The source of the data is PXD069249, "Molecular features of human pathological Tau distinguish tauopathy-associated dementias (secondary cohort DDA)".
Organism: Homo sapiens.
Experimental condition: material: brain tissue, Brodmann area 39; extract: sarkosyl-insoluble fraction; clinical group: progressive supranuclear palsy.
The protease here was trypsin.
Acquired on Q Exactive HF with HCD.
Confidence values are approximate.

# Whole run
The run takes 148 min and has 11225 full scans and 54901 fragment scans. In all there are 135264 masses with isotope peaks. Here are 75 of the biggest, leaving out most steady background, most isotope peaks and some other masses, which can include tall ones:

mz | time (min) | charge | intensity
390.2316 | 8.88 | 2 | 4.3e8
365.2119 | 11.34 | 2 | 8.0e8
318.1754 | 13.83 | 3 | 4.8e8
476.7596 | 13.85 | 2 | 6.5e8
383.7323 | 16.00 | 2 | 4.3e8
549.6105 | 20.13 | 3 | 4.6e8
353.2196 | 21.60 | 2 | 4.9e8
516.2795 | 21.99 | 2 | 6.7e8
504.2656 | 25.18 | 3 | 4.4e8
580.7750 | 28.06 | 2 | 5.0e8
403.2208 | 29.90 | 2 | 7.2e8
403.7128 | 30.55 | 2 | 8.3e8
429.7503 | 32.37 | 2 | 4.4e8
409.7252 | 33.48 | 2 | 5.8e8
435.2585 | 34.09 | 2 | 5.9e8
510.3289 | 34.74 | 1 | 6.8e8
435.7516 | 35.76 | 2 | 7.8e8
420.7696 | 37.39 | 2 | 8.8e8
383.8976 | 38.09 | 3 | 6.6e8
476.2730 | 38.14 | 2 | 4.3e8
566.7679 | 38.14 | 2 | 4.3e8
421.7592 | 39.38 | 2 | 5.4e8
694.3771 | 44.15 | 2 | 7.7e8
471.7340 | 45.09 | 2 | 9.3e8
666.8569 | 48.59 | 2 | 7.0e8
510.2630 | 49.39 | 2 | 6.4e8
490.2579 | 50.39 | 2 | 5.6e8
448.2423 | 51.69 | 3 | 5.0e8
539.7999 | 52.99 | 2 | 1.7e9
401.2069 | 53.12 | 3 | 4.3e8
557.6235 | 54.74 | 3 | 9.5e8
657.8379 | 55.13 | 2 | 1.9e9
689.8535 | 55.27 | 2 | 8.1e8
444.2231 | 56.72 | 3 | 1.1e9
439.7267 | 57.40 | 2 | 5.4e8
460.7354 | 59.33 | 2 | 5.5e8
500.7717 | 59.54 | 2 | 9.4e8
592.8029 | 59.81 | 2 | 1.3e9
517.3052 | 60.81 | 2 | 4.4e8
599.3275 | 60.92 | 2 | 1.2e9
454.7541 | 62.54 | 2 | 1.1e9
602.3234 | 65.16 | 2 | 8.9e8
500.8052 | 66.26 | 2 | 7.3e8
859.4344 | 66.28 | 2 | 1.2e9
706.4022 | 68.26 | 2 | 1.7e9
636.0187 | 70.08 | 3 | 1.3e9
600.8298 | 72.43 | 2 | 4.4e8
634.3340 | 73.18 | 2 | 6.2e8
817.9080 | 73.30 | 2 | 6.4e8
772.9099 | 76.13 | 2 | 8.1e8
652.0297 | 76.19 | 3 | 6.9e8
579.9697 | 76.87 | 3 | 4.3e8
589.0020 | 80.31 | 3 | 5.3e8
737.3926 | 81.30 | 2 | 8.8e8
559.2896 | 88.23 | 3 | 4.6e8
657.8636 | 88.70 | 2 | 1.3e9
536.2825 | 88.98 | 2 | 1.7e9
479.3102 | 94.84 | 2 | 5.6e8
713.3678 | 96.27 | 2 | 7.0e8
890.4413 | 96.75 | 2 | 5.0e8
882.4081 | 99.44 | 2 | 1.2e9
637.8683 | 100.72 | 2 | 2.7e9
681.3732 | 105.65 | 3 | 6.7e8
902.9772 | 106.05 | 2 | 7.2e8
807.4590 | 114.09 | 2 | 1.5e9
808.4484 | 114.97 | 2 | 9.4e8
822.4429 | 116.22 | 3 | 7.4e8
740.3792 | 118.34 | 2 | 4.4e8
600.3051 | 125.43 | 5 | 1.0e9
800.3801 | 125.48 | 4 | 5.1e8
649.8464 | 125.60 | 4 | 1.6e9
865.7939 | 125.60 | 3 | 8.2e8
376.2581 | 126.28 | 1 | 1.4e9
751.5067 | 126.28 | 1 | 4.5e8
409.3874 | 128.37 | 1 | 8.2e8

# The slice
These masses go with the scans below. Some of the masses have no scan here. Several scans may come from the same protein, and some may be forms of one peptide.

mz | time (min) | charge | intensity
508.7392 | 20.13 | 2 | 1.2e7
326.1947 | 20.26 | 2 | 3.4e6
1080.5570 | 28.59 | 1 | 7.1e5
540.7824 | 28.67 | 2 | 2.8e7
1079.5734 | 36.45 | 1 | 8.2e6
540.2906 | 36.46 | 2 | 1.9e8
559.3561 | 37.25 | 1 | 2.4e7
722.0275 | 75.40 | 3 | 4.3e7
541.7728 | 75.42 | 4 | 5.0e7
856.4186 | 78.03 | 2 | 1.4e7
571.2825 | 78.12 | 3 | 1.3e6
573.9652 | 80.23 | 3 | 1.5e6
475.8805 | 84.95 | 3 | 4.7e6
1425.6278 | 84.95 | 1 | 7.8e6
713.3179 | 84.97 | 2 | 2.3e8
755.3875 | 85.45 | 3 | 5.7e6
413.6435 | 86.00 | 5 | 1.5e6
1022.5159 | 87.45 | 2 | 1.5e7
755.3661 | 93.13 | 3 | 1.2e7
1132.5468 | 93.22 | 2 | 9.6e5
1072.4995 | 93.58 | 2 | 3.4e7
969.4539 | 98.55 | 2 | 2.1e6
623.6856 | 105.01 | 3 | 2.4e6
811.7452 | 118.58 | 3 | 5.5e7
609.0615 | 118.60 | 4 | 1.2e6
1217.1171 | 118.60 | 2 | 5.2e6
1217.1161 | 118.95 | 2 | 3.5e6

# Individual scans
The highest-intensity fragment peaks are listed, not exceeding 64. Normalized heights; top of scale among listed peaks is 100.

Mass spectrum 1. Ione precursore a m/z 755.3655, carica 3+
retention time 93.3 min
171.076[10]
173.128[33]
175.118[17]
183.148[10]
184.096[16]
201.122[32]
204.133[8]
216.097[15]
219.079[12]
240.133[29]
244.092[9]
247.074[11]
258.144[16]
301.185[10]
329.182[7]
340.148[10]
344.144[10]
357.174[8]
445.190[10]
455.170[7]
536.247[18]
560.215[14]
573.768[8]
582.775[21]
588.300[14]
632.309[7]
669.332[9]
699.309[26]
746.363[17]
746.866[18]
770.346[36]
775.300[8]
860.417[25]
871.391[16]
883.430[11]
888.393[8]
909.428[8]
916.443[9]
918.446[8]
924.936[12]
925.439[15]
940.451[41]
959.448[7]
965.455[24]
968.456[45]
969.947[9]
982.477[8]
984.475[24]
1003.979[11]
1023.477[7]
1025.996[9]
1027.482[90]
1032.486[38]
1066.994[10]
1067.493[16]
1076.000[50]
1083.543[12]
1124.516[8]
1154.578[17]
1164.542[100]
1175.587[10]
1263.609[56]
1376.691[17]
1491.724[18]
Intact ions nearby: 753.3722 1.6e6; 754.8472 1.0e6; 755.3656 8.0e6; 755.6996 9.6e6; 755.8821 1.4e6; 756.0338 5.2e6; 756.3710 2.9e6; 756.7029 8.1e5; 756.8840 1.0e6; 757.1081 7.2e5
Plausible peptides:
1. ISGASEK(+100.02)DIVHSGLAYTMER (highly likely)
From: Glutamate dehydrogenase 1, mitochondrial (GLUD1, P00367)
Annotated peaks:
- y10, 1164.542
- y9, 1027.482
- y11, 1263.609
- y19^2+, 1076.000
- y16^2+, 968.456
- y8, 940.451
- y18^2+, 1032.486
- y6, 770.346
- a2, 173.128
- b2, 201.122
- b3-H2O, 240.133
- y5, 699.309
- y14^2+, 860.417
- y10^2+, 582.775
- y13^2+ isotope, 746.866
- y13, 1491.724
- y4, 536.247
- y1, 175.118
- y13^2+, 746.363
- y12, 1376.691
- y19-NH3^2+, 1067.493
- b3, 258.144
- y15^2+ isotope, 925.439
- int SGA, 216.097
- int SEK(+100.02)D, 560.215
- y15^2+, 924.936
- y7, 883.430
- y17^2+, 1003.979
- int K(+100.02)D, 344.144
- y19-H2O^2+, 1066.994
- a4, 301.185
- int SEK(+100.02), 445.190
- b8, 888.393
- y10-H2O^2+, 573.768
- y18-H2O^2+, 1023.477
- y16-H2O^2+, 959.448
- y11^2+, 632.309
- b4, 329.182

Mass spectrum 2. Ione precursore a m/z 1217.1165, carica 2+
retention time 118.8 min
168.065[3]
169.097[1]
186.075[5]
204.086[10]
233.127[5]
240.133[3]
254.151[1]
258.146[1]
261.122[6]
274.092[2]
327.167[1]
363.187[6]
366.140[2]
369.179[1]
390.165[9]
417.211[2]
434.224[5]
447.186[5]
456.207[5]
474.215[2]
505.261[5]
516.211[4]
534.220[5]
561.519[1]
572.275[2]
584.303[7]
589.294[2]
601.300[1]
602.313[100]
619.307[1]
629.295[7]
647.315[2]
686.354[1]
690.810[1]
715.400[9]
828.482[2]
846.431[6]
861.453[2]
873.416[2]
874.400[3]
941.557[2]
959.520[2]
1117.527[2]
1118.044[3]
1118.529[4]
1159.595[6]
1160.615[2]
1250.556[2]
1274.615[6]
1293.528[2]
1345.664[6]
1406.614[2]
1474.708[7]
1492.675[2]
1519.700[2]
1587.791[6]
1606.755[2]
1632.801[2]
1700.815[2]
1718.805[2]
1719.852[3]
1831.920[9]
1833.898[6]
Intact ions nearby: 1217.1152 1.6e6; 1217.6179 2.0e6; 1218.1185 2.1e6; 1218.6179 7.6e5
Plausible peptides:
1. AKPYEGSILEADCDILIPAASEK (almost certain)
From: Glutamate dehydrogenase 1, mitochondrial (GLUD1, P00367)
Annotated peaks:
- y6, 602.313
- int PYE, 390.165
- y7, 715.400
- b17, 1831.920
- y6-H2O, 584.303
- y14, 1474.708
- b6-NH3, 629.295
- b8, 846.431
- y13, 1345.664
- int PY, 261.122
- y15, 1587.791
- y3, 363.187
- b12, 1274.615
- b11, 1159.595
- int PYEG, 447.186
- int PY-CO, 233.127
- y4, 434.224
- int PAASE, 456.207
- y5, 505.261
- int PYEGS, 534.220
- int PAA, 240.133
- b16-H2O, 1700.815
- b9, 959.520
- b16, 1718.805
- b5-NH3, 572.275
- b14, 1492.675
- b5, 589.294
- y21^2+, 1117.527
- y8, 828.482
- y9, 941.557
- int PAAS, 327.167
- int PA, 169.097
- y2-H2O, 258.146

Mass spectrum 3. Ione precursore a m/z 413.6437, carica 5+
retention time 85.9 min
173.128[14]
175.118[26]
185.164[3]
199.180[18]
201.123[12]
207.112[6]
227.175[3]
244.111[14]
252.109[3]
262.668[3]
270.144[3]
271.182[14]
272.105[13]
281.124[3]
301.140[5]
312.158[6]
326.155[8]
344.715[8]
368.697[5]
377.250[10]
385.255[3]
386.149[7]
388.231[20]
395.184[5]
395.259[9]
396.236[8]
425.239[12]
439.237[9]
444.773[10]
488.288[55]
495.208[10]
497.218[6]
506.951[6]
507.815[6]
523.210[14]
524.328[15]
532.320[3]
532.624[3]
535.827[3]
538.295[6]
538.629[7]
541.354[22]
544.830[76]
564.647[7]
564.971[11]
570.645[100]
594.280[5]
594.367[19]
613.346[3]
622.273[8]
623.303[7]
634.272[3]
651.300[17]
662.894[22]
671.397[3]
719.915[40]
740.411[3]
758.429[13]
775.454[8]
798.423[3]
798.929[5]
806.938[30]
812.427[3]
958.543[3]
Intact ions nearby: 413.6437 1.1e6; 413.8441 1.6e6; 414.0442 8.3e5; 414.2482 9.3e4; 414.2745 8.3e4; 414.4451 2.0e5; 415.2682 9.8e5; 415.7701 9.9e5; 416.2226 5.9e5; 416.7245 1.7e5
Plausible peptides:
1. IIKPC(+71.04)NHVLSLSFPIRR (highly likely)
From: Glutamate dehydrogenase 1, mitochondrial (GLUD1, P00367) (or a close relative)
Annotated peaks:
- y14^3+, 570.645
- y9^2+, 544.830
- y8^2+, 488.288
- y12^2+, 719.915
- y13^2+, 806.938
- y1, 175.118
- y11^2+, 662.894
- y4, 541.354
- y6^2+, 388.231
- y10^2+, 594.367
- a2, 199.180
- y4-NH3, 524.328
- int PC(+71.04)-CO, 244.111
- int PC(+71.04)NH, 523.210
- int LS-CO, 173.128
- y4^2+, 271.182
- int PC(+71.04), 272.105
- y6-NH3, 758.429
- int LS, 201.123
- y7^2+, 444.773
- b7^2+, 439.237
- int PC(+71.04)NHV, 622.273
- y5^2+, 344.715
- y6, 775.454
- int PC(+71.04)N, 386.149
- y13^3+ isotope, 538.629
- y13^3+, 538.295
- y13-NH3^2+ isotope, 798.929
- b2, 227.175
- y5-NH3, 671.397
- y15^3+, 613.346
- y4-NH3^2+, 262.668
- int NH, 252.109
- y13-NH3^2+, 798.423
- y9-H2O^2+, 535.827
- b6, 740.411

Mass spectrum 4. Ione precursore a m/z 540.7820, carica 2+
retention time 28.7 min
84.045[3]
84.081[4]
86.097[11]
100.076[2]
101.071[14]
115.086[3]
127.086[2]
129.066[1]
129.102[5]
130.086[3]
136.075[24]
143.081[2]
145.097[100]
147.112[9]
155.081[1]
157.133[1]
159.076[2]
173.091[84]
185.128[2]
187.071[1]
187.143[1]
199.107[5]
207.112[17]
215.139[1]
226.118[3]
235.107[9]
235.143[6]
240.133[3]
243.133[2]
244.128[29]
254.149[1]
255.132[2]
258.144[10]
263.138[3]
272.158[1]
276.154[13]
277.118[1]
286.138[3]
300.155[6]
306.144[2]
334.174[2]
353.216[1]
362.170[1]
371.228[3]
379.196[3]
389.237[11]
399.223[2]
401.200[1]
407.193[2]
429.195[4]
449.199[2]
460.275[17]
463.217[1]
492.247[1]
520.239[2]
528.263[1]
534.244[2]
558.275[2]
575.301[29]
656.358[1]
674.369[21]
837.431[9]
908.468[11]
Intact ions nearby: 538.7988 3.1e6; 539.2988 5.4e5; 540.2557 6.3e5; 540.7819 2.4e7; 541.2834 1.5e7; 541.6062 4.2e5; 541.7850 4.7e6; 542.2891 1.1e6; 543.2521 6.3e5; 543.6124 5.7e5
Plausible peptides:
1. TAAYVN(+0.98)AIEK (almost certain)
From: Glutamate dehydrogenase 1, mitochondrial (GLUD1, P00367) (or a close relative)
Annotated peaks:
- a2, 145.097
- b2, 173.091
- y5, 575.301
- b3, 244.128
- Imm-Y, 136.075
- y6, 674.369
- y4, 460.275
- int AY-CO, 207.112
- y2, 276.154
- y3, 389.237
- Imm-L/I, 86.097
- y8, 908.468
- y2-H2O, 258.144
- int AY, 235.107
- y7, 837.431
- y1, 147.112
- int N(+0.98)AI, 300.155
- int YV-CO, 235.143
- y1-H2O, 129.102
- Imm-K-NH3, 84.081
- int N(+0.98)AIE, 429.195
- Imm-E-H2O, 84.045
- b3-H2O, 226.118
- y1-NH3, 130.086
- a4, 379.196
- int VN(+0.98)A, 286.138
- y3-H2O, 371.228
- int YV, 263.138
- int AA-CO, 115.086
- int IE, 243.133
- int AA, 143.081
- int VN(+0.98)AI, 399.223
- b4, 407.193
- int AAY, 306.144
- int AYV, 334.174
- int AI, 185.128
- int N(+0.98)A-CO, 159.076
- y5-NH3, 558.275
- int AYVN(+0.98), 449.199
- int IE-CO, 215.139
- int AI-CO, 157.133
- y6-H2O, 656.358
- b2-H2O, 155.081
- int N(+0.98)A, 187.071

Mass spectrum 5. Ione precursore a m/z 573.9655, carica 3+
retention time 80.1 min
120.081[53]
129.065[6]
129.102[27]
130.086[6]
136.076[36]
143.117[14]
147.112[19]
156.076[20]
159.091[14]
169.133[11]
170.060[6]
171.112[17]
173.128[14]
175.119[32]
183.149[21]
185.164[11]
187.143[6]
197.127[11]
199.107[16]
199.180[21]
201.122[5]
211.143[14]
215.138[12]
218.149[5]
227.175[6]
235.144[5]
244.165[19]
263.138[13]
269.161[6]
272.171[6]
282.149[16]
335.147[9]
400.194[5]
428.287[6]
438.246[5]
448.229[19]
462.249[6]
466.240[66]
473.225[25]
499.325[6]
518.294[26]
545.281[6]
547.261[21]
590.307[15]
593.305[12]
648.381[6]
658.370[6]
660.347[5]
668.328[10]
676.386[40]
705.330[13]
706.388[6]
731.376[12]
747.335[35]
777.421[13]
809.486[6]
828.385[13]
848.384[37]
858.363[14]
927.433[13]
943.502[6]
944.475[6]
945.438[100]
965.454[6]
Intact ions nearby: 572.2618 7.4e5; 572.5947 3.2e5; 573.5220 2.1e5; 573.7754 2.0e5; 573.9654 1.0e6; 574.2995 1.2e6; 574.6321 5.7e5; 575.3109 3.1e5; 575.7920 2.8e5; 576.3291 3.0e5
Plausible peptides:
1. HGGTIPIVPTAEFQD(-18.01)R (highly likely)
From: Glutamate dehydrogenase 1, mitochondrial (GLUD1, P00367)
Annotated peaks:
- y8, 945.438
- b5, 466.240
- Imm-F, 120.081
- y7, 848.384
- y6, 747.335
- y1, 175.119
- y8^2+, 473.225
- y4, 547.261
- int IP-CO, 183.149
- b5-H2O, 448.229
- int PT-CO, 171.112
- b6^2+, 282.149
- int PT, 199.107
- int IP, 211.143
- y8-H2O, 927.433
- int TI, 215.138
- int VP, 197.127
- int VP-CO, 169.133
- b4-H2O, 335.147
- b7-H2O, 658.370
- int TI-CO, 187.143
- b6-H2O, 545.281
- y3, 400.194
- a5, 438.246

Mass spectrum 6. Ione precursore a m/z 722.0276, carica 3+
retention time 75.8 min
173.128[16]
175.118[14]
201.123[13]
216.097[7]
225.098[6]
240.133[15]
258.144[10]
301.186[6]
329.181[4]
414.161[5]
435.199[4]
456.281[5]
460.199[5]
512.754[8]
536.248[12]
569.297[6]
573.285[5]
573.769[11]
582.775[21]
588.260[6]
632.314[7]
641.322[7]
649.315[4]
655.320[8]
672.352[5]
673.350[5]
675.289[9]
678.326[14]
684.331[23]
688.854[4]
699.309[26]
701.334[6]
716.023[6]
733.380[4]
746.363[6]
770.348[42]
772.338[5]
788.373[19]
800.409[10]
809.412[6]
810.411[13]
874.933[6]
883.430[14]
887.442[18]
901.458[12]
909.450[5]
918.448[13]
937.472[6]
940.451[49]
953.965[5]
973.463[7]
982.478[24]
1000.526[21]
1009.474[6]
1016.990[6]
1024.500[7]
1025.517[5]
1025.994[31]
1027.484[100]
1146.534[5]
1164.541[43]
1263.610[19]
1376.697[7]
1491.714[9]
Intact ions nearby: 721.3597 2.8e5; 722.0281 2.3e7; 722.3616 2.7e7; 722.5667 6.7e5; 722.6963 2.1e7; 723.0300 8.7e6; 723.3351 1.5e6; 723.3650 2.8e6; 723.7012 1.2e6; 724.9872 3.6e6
Against scan 1, this peptide measures about 100.01 Da lighter. Recurring here: scan 1's y9, y10, y10^2+, y11, y11^2+, y12, y13 and y13^2+. Moved by the same mass, divided by the ion's charge: scan 1's b8 to 788.373, y14^2+ to 810.411, y15^2+ to 874.933, y16^2+ to 918.448, y17^2+ to 953.965.
Plausible peptides:
1. ISGASEKDIVHSGLAYTMER (almost certain)
From: Glutamate dehydrogenase 1, mitochondrial (GLUD1, P00367)
Annotated peaks:
- y9, 1027.484
- y8, 940.451
- y10, 1164.541
- y6, 770.348
- y19^2+, 1025.994
- y5, 699.309
- y18^2+, 982.478
- y19^3+, 684.331
- b10, 1000.526
- y10^2+, 582.775
- y11, 1263.610
- b8, 788.373
- a2, 173.128
- b3-H2O, 240.133
- y7, 883.430
- y1, 175.118
- y16^2+, 918.448
- b2, 201.123
- y14^2+, 810.411
- y4, 536.248
- b9, 901.458
- y10-H2O^2+, 573.769
- b3, 258.144
- y13, 1491.714
- y18^3+, 655.320
- int SGA, 216.097
- y11^2+, 632.314
- y12, 1376.697
- y18-H2O^2+, 973.463
- b13^2+, 641.322
- y15^2+, 874.933
- b11^2+, 569.297
- int HS, 225.098
- y9-H2O, 1009.474
- a4, 301.186
- precursor-H2O^3+, 716.023
- y13^2+, 746.363
- y19-H2O^2+, 1016.990
- b7, 673.350
- y10-H2O, 1146.534
- y16-H2O^2+, 909.450
- y17^2+, 953.965
- int KDIV, 456.281
- int SEKD, 460.199
- y12^2+, 688.854
- b4, 329.181
- y3, 435.199
- b15^2+, 733.380

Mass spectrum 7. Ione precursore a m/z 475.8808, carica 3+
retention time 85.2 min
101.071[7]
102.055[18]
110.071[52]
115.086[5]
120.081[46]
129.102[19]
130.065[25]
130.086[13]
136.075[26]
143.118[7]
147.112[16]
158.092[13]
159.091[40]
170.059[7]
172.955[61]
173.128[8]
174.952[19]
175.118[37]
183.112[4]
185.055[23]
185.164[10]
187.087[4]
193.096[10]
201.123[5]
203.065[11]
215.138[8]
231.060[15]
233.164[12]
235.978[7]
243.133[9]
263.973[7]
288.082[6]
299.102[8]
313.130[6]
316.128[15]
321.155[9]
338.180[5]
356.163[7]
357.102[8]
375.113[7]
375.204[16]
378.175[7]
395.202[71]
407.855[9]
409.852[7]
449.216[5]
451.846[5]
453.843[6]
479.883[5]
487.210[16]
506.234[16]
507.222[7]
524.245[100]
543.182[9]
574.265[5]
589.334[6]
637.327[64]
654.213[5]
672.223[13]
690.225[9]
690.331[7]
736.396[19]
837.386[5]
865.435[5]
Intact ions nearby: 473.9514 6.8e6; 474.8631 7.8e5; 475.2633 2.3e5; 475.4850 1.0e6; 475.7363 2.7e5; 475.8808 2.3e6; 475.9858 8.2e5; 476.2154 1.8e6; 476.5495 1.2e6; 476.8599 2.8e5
Plausible peptides:
1. DDGSWEVIEGYR (almost certain)
From: Glutamate dehydrogenase 1, mitochondrial (GLUD1, P00367) (or a close relative)
Annotated peaks:
- y4, 524.245
- y3, 395.202
- y5, 637.327
- Imm-W, 159.091
- y1, 175.118
- Imm-Y, 136.075
- y6, 736.396
- Imm-E, 102.055
- y4-H2O, 506.234
- int WE, 316.128
- b2, 231.060
- y1-NH3, 158.092
- b6-H2O, 672.223
- a2, 203.065
- y2-NH3, 321.155
- b5-H2O, 543.182
- int IE, 243.133
- b4-H2O, 357.102
- int IE-CO, 215.138
- y4-NH3, 507.222
- b4, 375.113
- y3-NH3, 378.175
- b3, 288.082
- y7, 865.435
- y2, 338.180

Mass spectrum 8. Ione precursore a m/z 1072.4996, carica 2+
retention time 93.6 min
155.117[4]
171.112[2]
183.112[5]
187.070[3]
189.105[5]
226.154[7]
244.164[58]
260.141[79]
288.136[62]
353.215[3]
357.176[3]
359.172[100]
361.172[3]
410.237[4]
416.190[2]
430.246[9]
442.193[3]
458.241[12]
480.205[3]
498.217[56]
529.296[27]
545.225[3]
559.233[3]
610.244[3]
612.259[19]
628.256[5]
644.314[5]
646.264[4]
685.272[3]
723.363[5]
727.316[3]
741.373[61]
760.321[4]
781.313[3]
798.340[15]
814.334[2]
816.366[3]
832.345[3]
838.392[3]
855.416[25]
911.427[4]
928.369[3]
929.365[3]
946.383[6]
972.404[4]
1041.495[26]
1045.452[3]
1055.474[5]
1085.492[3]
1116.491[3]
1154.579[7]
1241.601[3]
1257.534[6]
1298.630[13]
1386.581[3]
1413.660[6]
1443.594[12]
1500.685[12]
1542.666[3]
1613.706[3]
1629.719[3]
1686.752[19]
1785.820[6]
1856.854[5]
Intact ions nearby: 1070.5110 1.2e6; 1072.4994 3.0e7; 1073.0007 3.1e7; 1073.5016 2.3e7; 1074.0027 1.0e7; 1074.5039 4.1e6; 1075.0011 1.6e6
Plausible peptides:
1. C(+71.04)IAVGESDGSIWNPDGIDPK (more likely than not)
From: Glutamate dehydrogenase 1, mitochondrial (GLUD1, P00367) (or a close relative), if the peptide is right
Annotated peaks:
- b3, 359.172
- a2, 260.141
- b2, 288.136
- y7, 741.373
- y2, 244.164
- int PDGID, 498.217
- y5, 529.296
- y9, 1041.495
- y8, 855.416
- y16, 1686.752
- y12, 1298.630
- b4, 458.241
- a4, 430.246
- y2-H2O, 226.154
- y10, 1154.579
- y13, 1413.660
- y7-H2O, 723.363
- y18, 1856.854
- b10-H2O, 972.404
- y11, 1241.601
- y8-NH3, 838.392
- b11-H2O, 1085.492
- b13-NH3, 1386.581
- y15, 1629.719
- int GE, 187.070
- int AVGE, 357.176
- int AV, 171.112

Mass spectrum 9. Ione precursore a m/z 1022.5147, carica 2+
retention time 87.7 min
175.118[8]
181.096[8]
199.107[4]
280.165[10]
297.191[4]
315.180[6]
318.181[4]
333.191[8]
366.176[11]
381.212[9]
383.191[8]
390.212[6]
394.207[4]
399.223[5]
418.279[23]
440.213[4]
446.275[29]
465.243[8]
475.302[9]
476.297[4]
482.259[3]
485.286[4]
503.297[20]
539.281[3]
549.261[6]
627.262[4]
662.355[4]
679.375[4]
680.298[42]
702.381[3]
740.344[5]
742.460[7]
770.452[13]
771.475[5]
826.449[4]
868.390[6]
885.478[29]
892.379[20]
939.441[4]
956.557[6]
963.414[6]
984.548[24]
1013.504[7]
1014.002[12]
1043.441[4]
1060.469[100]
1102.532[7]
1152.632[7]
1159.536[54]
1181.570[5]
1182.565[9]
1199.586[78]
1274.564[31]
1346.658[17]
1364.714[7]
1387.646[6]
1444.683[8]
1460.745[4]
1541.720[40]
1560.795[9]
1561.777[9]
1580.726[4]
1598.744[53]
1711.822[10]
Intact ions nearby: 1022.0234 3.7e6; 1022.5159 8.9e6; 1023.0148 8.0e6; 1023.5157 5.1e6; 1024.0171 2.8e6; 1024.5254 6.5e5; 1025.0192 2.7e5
Plausible peptides:
1. KGFIGPGIDVPAPDMSTGER (almost certain)
From: Glutamate dehydrogenase 1, mitochondrial (GLUD1, P00367)
Annotated peaks:
- y10, 1060.469
- y11, 1159.536
- y16, 1598.744
- y6, 680.298
- y15, 1541.720
- y12, 1274.564
- b4, 446.275
- b9, 885.478
- b10, 984.548
- a4, 418.279
- b5, 503.297
- y8, 892.379
- b8, 770.452
- precursor-NH3^2+, 1014.002
- y17, 1711.822
- a5, 475.302
- b3, 333.191
- int PGID, 383.191
- y1, 175.118
- precursor-H2O^2+, 1013.504
- a8, 742.460
- b12, 1152.632
- b14, 1364.714
- y5, 549.261
- a10, 956.557
- b3-H2O, 315.180
- y13, 1387.646
- y9, 963.414
- y10-NH3, 1043.441
- b5-H2O, 485.286
- y16-H2O, 1580.726
- int GFI, 318.181
- int PGIDV, 482.259

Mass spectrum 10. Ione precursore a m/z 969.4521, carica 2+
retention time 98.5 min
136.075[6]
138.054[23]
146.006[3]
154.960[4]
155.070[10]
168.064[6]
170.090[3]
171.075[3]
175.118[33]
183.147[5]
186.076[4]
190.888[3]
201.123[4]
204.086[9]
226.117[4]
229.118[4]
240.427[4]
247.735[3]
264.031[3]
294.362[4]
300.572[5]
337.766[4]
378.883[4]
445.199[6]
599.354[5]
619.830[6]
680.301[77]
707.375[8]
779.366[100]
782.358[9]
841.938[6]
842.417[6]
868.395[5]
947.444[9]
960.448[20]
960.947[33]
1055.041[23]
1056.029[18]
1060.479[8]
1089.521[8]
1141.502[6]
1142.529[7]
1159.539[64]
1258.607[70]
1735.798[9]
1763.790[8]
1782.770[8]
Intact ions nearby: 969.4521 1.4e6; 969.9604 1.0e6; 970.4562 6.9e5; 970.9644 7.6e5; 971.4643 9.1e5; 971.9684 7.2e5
Plausible peptides: no reliable match

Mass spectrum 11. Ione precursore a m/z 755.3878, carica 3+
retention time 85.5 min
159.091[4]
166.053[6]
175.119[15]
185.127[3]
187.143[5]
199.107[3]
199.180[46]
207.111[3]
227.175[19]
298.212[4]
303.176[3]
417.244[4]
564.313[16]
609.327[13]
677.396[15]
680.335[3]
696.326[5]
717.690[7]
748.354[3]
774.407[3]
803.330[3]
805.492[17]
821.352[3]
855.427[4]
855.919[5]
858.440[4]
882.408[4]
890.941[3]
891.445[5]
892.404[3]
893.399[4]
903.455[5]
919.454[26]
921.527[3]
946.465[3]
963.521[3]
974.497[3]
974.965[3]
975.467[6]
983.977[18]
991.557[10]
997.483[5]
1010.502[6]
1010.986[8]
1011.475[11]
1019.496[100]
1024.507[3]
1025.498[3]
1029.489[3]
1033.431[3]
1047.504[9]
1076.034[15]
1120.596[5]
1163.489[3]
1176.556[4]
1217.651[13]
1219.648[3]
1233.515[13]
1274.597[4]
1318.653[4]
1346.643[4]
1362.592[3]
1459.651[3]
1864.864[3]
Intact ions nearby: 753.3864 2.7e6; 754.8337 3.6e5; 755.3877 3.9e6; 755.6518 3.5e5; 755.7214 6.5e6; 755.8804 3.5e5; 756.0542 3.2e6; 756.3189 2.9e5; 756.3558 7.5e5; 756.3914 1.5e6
Plausible peptides: unknown

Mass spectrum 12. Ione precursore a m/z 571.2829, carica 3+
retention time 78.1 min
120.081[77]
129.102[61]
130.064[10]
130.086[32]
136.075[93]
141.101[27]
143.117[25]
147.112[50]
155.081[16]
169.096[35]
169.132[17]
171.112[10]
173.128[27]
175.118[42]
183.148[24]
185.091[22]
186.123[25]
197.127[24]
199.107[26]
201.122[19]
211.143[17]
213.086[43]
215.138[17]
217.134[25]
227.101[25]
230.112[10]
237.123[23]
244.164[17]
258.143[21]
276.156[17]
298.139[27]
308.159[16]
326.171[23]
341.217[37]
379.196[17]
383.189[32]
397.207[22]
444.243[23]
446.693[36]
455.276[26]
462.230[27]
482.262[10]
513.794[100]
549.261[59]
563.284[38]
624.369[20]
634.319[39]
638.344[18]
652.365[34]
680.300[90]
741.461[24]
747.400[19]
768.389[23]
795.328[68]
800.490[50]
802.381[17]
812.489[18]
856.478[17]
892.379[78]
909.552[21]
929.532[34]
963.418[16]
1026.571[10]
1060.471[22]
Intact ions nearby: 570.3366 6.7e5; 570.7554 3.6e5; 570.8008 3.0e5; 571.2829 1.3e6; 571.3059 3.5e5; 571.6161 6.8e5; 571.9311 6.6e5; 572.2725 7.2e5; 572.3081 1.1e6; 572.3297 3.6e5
Relative to scan 9, the neutral mass is about 332.19 Da lighter. Recurring here: that scan's y1, y5, y6, y8, y9 and y10. Moved by the same mass: scan 9's b5 to 171.112 (b2 here), b10 to 652.365 (b7 here).
Plausible peptides:
1. IGPGIDVPAPDMSTGER (almost certain)
From: Glutamate dehydrogenase 1, mitochondrial (GLUD1, P00367)
Annotated peaks:
- y6, 680.300
- y8, 892.379
- y7, 795.328
- y5, 549.261
- y1, 175.118
- y8^2+, 446.693
- b7, 652.365
- int PGID, 383.189
- y4, 462.230
- a2, 143.117
- y10, 1060.471
- a7, 624.369
- y9, 963.418
- b2, 171.112
- int PGIDV, 482.262

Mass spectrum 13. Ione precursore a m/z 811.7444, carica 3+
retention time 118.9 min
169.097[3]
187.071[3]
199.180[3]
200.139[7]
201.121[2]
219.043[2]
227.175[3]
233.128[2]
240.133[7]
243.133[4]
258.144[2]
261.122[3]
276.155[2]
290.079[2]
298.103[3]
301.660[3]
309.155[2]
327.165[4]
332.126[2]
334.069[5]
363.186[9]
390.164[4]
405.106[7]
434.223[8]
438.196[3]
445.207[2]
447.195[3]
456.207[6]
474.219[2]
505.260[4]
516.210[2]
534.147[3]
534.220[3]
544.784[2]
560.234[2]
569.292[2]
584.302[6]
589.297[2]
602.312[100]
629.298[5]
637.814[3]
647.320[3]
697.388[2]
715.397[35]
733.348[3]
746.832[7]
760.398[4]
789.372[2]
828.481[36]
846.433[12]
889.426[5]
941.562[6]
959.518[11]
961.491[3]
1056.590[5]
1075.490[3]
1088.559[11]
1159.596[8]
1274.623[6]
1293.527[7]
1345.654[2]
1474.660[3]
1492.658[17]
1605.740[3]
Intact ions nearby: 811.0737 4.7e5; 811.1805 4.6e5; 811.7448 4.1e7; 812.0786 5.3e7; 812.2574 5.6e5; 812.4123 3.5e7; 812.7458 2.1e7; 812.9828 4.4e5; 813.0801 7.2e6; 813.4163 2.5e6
Same neutral mass as scan 2, at another charge and at about the same time. The peaks in common include that scan's y3, y4, y5, y6, y7, y8, y9 and y13.
Plausible peptides:
1. AKPYEGSILEADCDILIPAASEK (almost certain)
From: Glutamate dehydrogenase 1, mitochondrial (GLUD1, P00367)
Annotated peaks:
- y6, 602.312
- y8, 828.481
- y7, 715.397
- b14, 1492.658
- b8, 846.433
- b9, 959.518
- b10, 1088.559
- y3, 363.186
- y4, 434.223
- b11, 1159.596
- int ADCD, 405.106
- int PAA, 240.133
- b2, 200.139
- b14^2+, 746.832
- y9, 941.562
- int PAASE, 456.207
- y6-H2O, 584.302
- b12, 1274.623
- y10, 1056.590
- int DCD, 334.069
- int PYE, 390.164
- int LE, 243.133
- int PAAS, 327.165
- y5, 505.260
- b7, 733.348
- int IL, 227.175
- int IL-CO, 199.180
- b15, 1605.740
- int PYEGS, 534.220
- int PA, 169.097
- y6^2+, 301.660
- b12^2+, 637.814
- b14-H2O, 1474.660
- int EG, 187.071
- int PY, 261.122
- int PY-CO, 233.128
- int DC, 219.043
- y7-H2O, 697.388
- y2-H2O, 258.144
- b5, 589.297
- int SI, 201.121
- int CDI, 332.126
- y13, 1345.654
- int ADC, 290.079
- b10^2+, 544.784
- y2, 276.155
- int CDIL, 445.207

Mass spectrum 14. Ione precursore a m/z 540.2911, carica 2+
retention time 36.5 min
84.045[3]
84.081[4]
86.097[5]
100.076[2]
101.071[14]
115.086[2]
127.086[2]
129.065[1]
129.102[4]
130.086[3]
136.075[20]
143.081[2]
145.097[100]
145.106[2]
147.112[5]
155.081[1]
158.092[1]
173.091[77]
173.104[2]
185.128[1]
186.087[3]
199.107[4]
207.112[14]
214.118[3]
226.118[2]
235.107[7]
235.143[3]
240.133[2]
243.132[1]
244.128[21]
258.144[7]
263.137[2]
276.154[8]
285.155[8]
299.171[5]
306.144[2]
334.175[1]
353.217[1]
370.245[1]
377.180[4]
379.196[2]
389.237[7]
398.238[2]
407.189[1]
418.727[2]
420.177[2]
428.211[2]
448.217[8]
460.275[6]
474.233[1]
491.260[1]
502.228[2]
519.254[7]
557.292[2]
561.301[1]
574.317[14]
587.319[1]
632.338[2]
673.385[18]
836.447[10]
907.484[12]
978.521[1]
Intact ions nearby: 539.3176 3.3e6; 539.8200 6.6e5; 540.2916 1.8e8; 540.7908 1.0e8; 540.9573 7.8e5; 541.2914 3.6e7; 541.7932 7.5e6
Relative to scan 4, this peptide measures about 0.98 Da lighter. Shared peaks include scan 4's b2, b3, b4, y1, y2, y3 and y4. Shifted by that mass: scan 4's y5 to 574.317, y6 to 673.385, y7 to 836.447, y8 to 907.484.
Plausible peptides:
1. TAAYVNAIEK (almost certain)
From: Glutamate dehydrogenase 1, mitochondrial (GLUD1, P00367) (or a close relative)
Annotated peaks:
- a2, 145.097
- b2, 173.091
- b3, 244.128
- Imm-Y, 136.075
- y6, 673.385
- y5, 574.317
- int AY-CO, 207.112
- y8, 907.484
- y7, 836.447
- y2, 276.154
- int VNA, 285.155
- int AYVN, 448.217
- int AY, 235.107
- y2-H2O, 258.144
- y3, 389.237
- y4, 460.275
- y1, 147.112
- int NAI, 299.171
- Imm-L/I, 86.097
- Imm-K-NH3, 84.081
- y1-H2O, 129.102
- int YVN, 377.180
- int YV-CO, 235.143
- int NA, 186.087
- int VN, 214.118
- Imm-E-H2O, 84.045
- y1-NH3, 130.086
- int YV, 263.137
- int AA-CO, 115.086
- b3-H2O, 226.118
- a4, 379.196
- int NAIE, 428.211
- int AA, 143.081
- int AAY, 306.144
- int VNAI, 398.238
- y5-NH3, 557.292
- y7^2+, 418.727
- int AYV, 334.175
- int AI, 185.128
- int NA-CO, 158.092
- b2-H2O, 155.081
- b4, 407.189
- int IE, 243.132
- y9, 978.521

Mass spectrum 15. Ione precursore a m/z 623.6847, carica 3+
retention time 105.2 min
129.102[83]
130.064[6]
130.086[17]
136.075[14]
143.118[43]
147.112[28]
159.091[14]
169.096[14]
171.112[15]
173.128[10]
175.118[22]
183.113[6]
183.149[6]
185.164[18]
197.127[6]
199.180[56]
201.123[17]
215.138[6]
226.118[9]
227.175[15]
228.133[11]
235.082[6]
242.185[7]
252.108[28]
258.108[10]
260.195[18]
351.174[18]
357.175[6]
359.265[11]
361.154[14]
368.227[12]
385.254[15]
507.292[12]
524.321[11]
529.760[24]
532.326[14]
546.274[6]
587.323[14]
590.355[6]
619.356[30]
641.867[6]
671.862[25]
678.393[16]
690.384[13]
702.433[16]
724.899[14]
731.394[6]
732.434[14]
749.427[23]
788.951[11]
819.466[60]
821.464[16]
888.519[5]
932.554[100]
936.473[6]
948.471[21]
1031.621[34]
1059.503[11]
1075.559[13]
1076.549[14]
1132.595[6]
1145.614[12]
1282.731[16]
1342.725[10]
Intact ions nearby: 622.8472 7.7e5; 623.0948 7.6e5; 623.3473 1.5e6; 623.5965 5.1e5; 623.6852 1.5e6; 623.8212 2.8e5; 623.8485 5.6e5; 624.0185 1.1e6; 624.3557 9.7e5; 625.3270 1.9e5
Plausible peptides:
1. IIKPC(+31.99)NHVLSLSFPIR (more likely than not)
From: Glutamate dehydrogenase 1, mitochondrial (GLUD1, P00367) (or a close relative), if the peptide is right
Annotated peaks:
- y8, 932.554
- y7, 819.466
- a2, 199.180
- y9, 1031.621
- y5, 619.356
- y1, 175.118
- int NHV, 351.174
- y11, 1282.731
- y3, 385.254
- b2, 227.175
- b5, 587.323
- y6, 732.434
- y4, 532.326
- int KPC(+31.99), 361.154
- y3-NH3, 368.227
- y11^2+, 641.867

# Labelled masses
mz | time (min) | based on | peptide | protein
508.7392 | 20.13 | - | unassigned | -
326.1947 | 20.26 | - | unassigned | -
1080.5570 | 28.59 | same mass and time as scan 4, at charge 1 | TAAYVN(+0.98)AIEK | GLUD1 (or a close relative)
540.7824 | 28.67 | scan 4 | TAAYVN(+0.98)AIEK | GLUD1 (or a close relative)
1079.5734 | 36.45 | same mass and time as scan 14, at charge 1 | TAAYVNAIEK | GLUD1 (or a close relative)
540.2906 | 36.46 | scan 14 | TAAYVNAIEK | GLUD1 (or a close relative)
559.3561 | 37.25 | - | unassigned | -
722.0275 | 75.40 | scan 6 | ISGASEKDIVHSGLAYTMER | GLUD1
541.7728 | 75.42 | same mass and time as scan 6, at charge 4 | ISGASEKDIVHSGLAYTMER | GLUD1
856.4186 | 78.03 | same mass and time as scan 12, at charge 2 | IGPGIDVPAPDMSTGER | GLUD1
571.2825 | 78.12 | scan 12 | IGPGIDVPAPDMSTGER | GLUD1
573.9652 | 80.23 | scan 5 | HGGTIPIVPTAEFQD(-18.01)R | GLUD1
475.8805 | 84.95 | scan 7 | DDGSWEVIEGYR | GLUD1 (or a close relative)
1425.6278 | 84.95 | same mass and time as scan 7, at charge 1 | DDGSWEVIEGYR | GLUD1 (or a close relative)
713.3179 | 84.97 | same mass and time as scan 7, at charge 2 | DDGSWEVIEGYR | GLUD1 (or a close relative)
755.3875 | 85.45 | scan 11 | unassigned | -
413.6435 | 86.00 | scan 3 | IIKPC(+71.04)NHVLSLSFPIRR | GLUD1 (or a close relative)
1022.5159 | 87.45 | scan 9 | KGFIGPGIDVPAPDMSTGER | GLUD1
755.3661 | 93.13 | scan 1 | ISGASEK(+100.02)DIVHSGLAYTMER | GLUD1
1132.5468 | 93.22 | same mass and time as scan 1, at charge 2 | ISGASEK(+100.02)DIVHSGLAYTMER | GLUD1
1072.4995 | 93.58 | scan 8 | C(+71.04)IAVGESDGSIWNPDGIDPK (uncertain) | GLUD1 (or a close relative), if the peptide is right
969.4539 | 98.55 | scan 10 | unassigned | -
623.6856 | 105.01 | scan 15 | IIKPC(+31.99)NHVLSLSFPIR (uncertain) | GLUD1 (or a close relative), if the peptide is right
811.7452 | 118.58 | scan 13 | AKPYEGSILEADCDILIPAASEK | GLUD1
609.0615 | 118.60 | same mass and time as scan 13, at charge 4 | AKPYEGSILEADCDILIPAASEK | GLUD1
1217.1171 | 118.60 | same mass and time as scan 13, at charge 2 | AKPYEGSILEADCDILIPAASEK | GLUD1
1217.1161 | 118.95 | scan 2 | AKPYEGSILEADCDILIPAASEK | GLUD1

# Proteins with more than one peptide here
- Scans 1, 2, 3, 4, 5, 6, 7, 9, 12, 13 and 14: 8 peptides of Glutamate dehydrogenase 1, mitochondrial (GLUD1, P00367). These scans cover residues 108-136, 212-231, 364-386, 481-516 and 536-545 of its 558 residues. 3 of the peptides could also come from a close relative. Scans 8 and 15 may belong here too.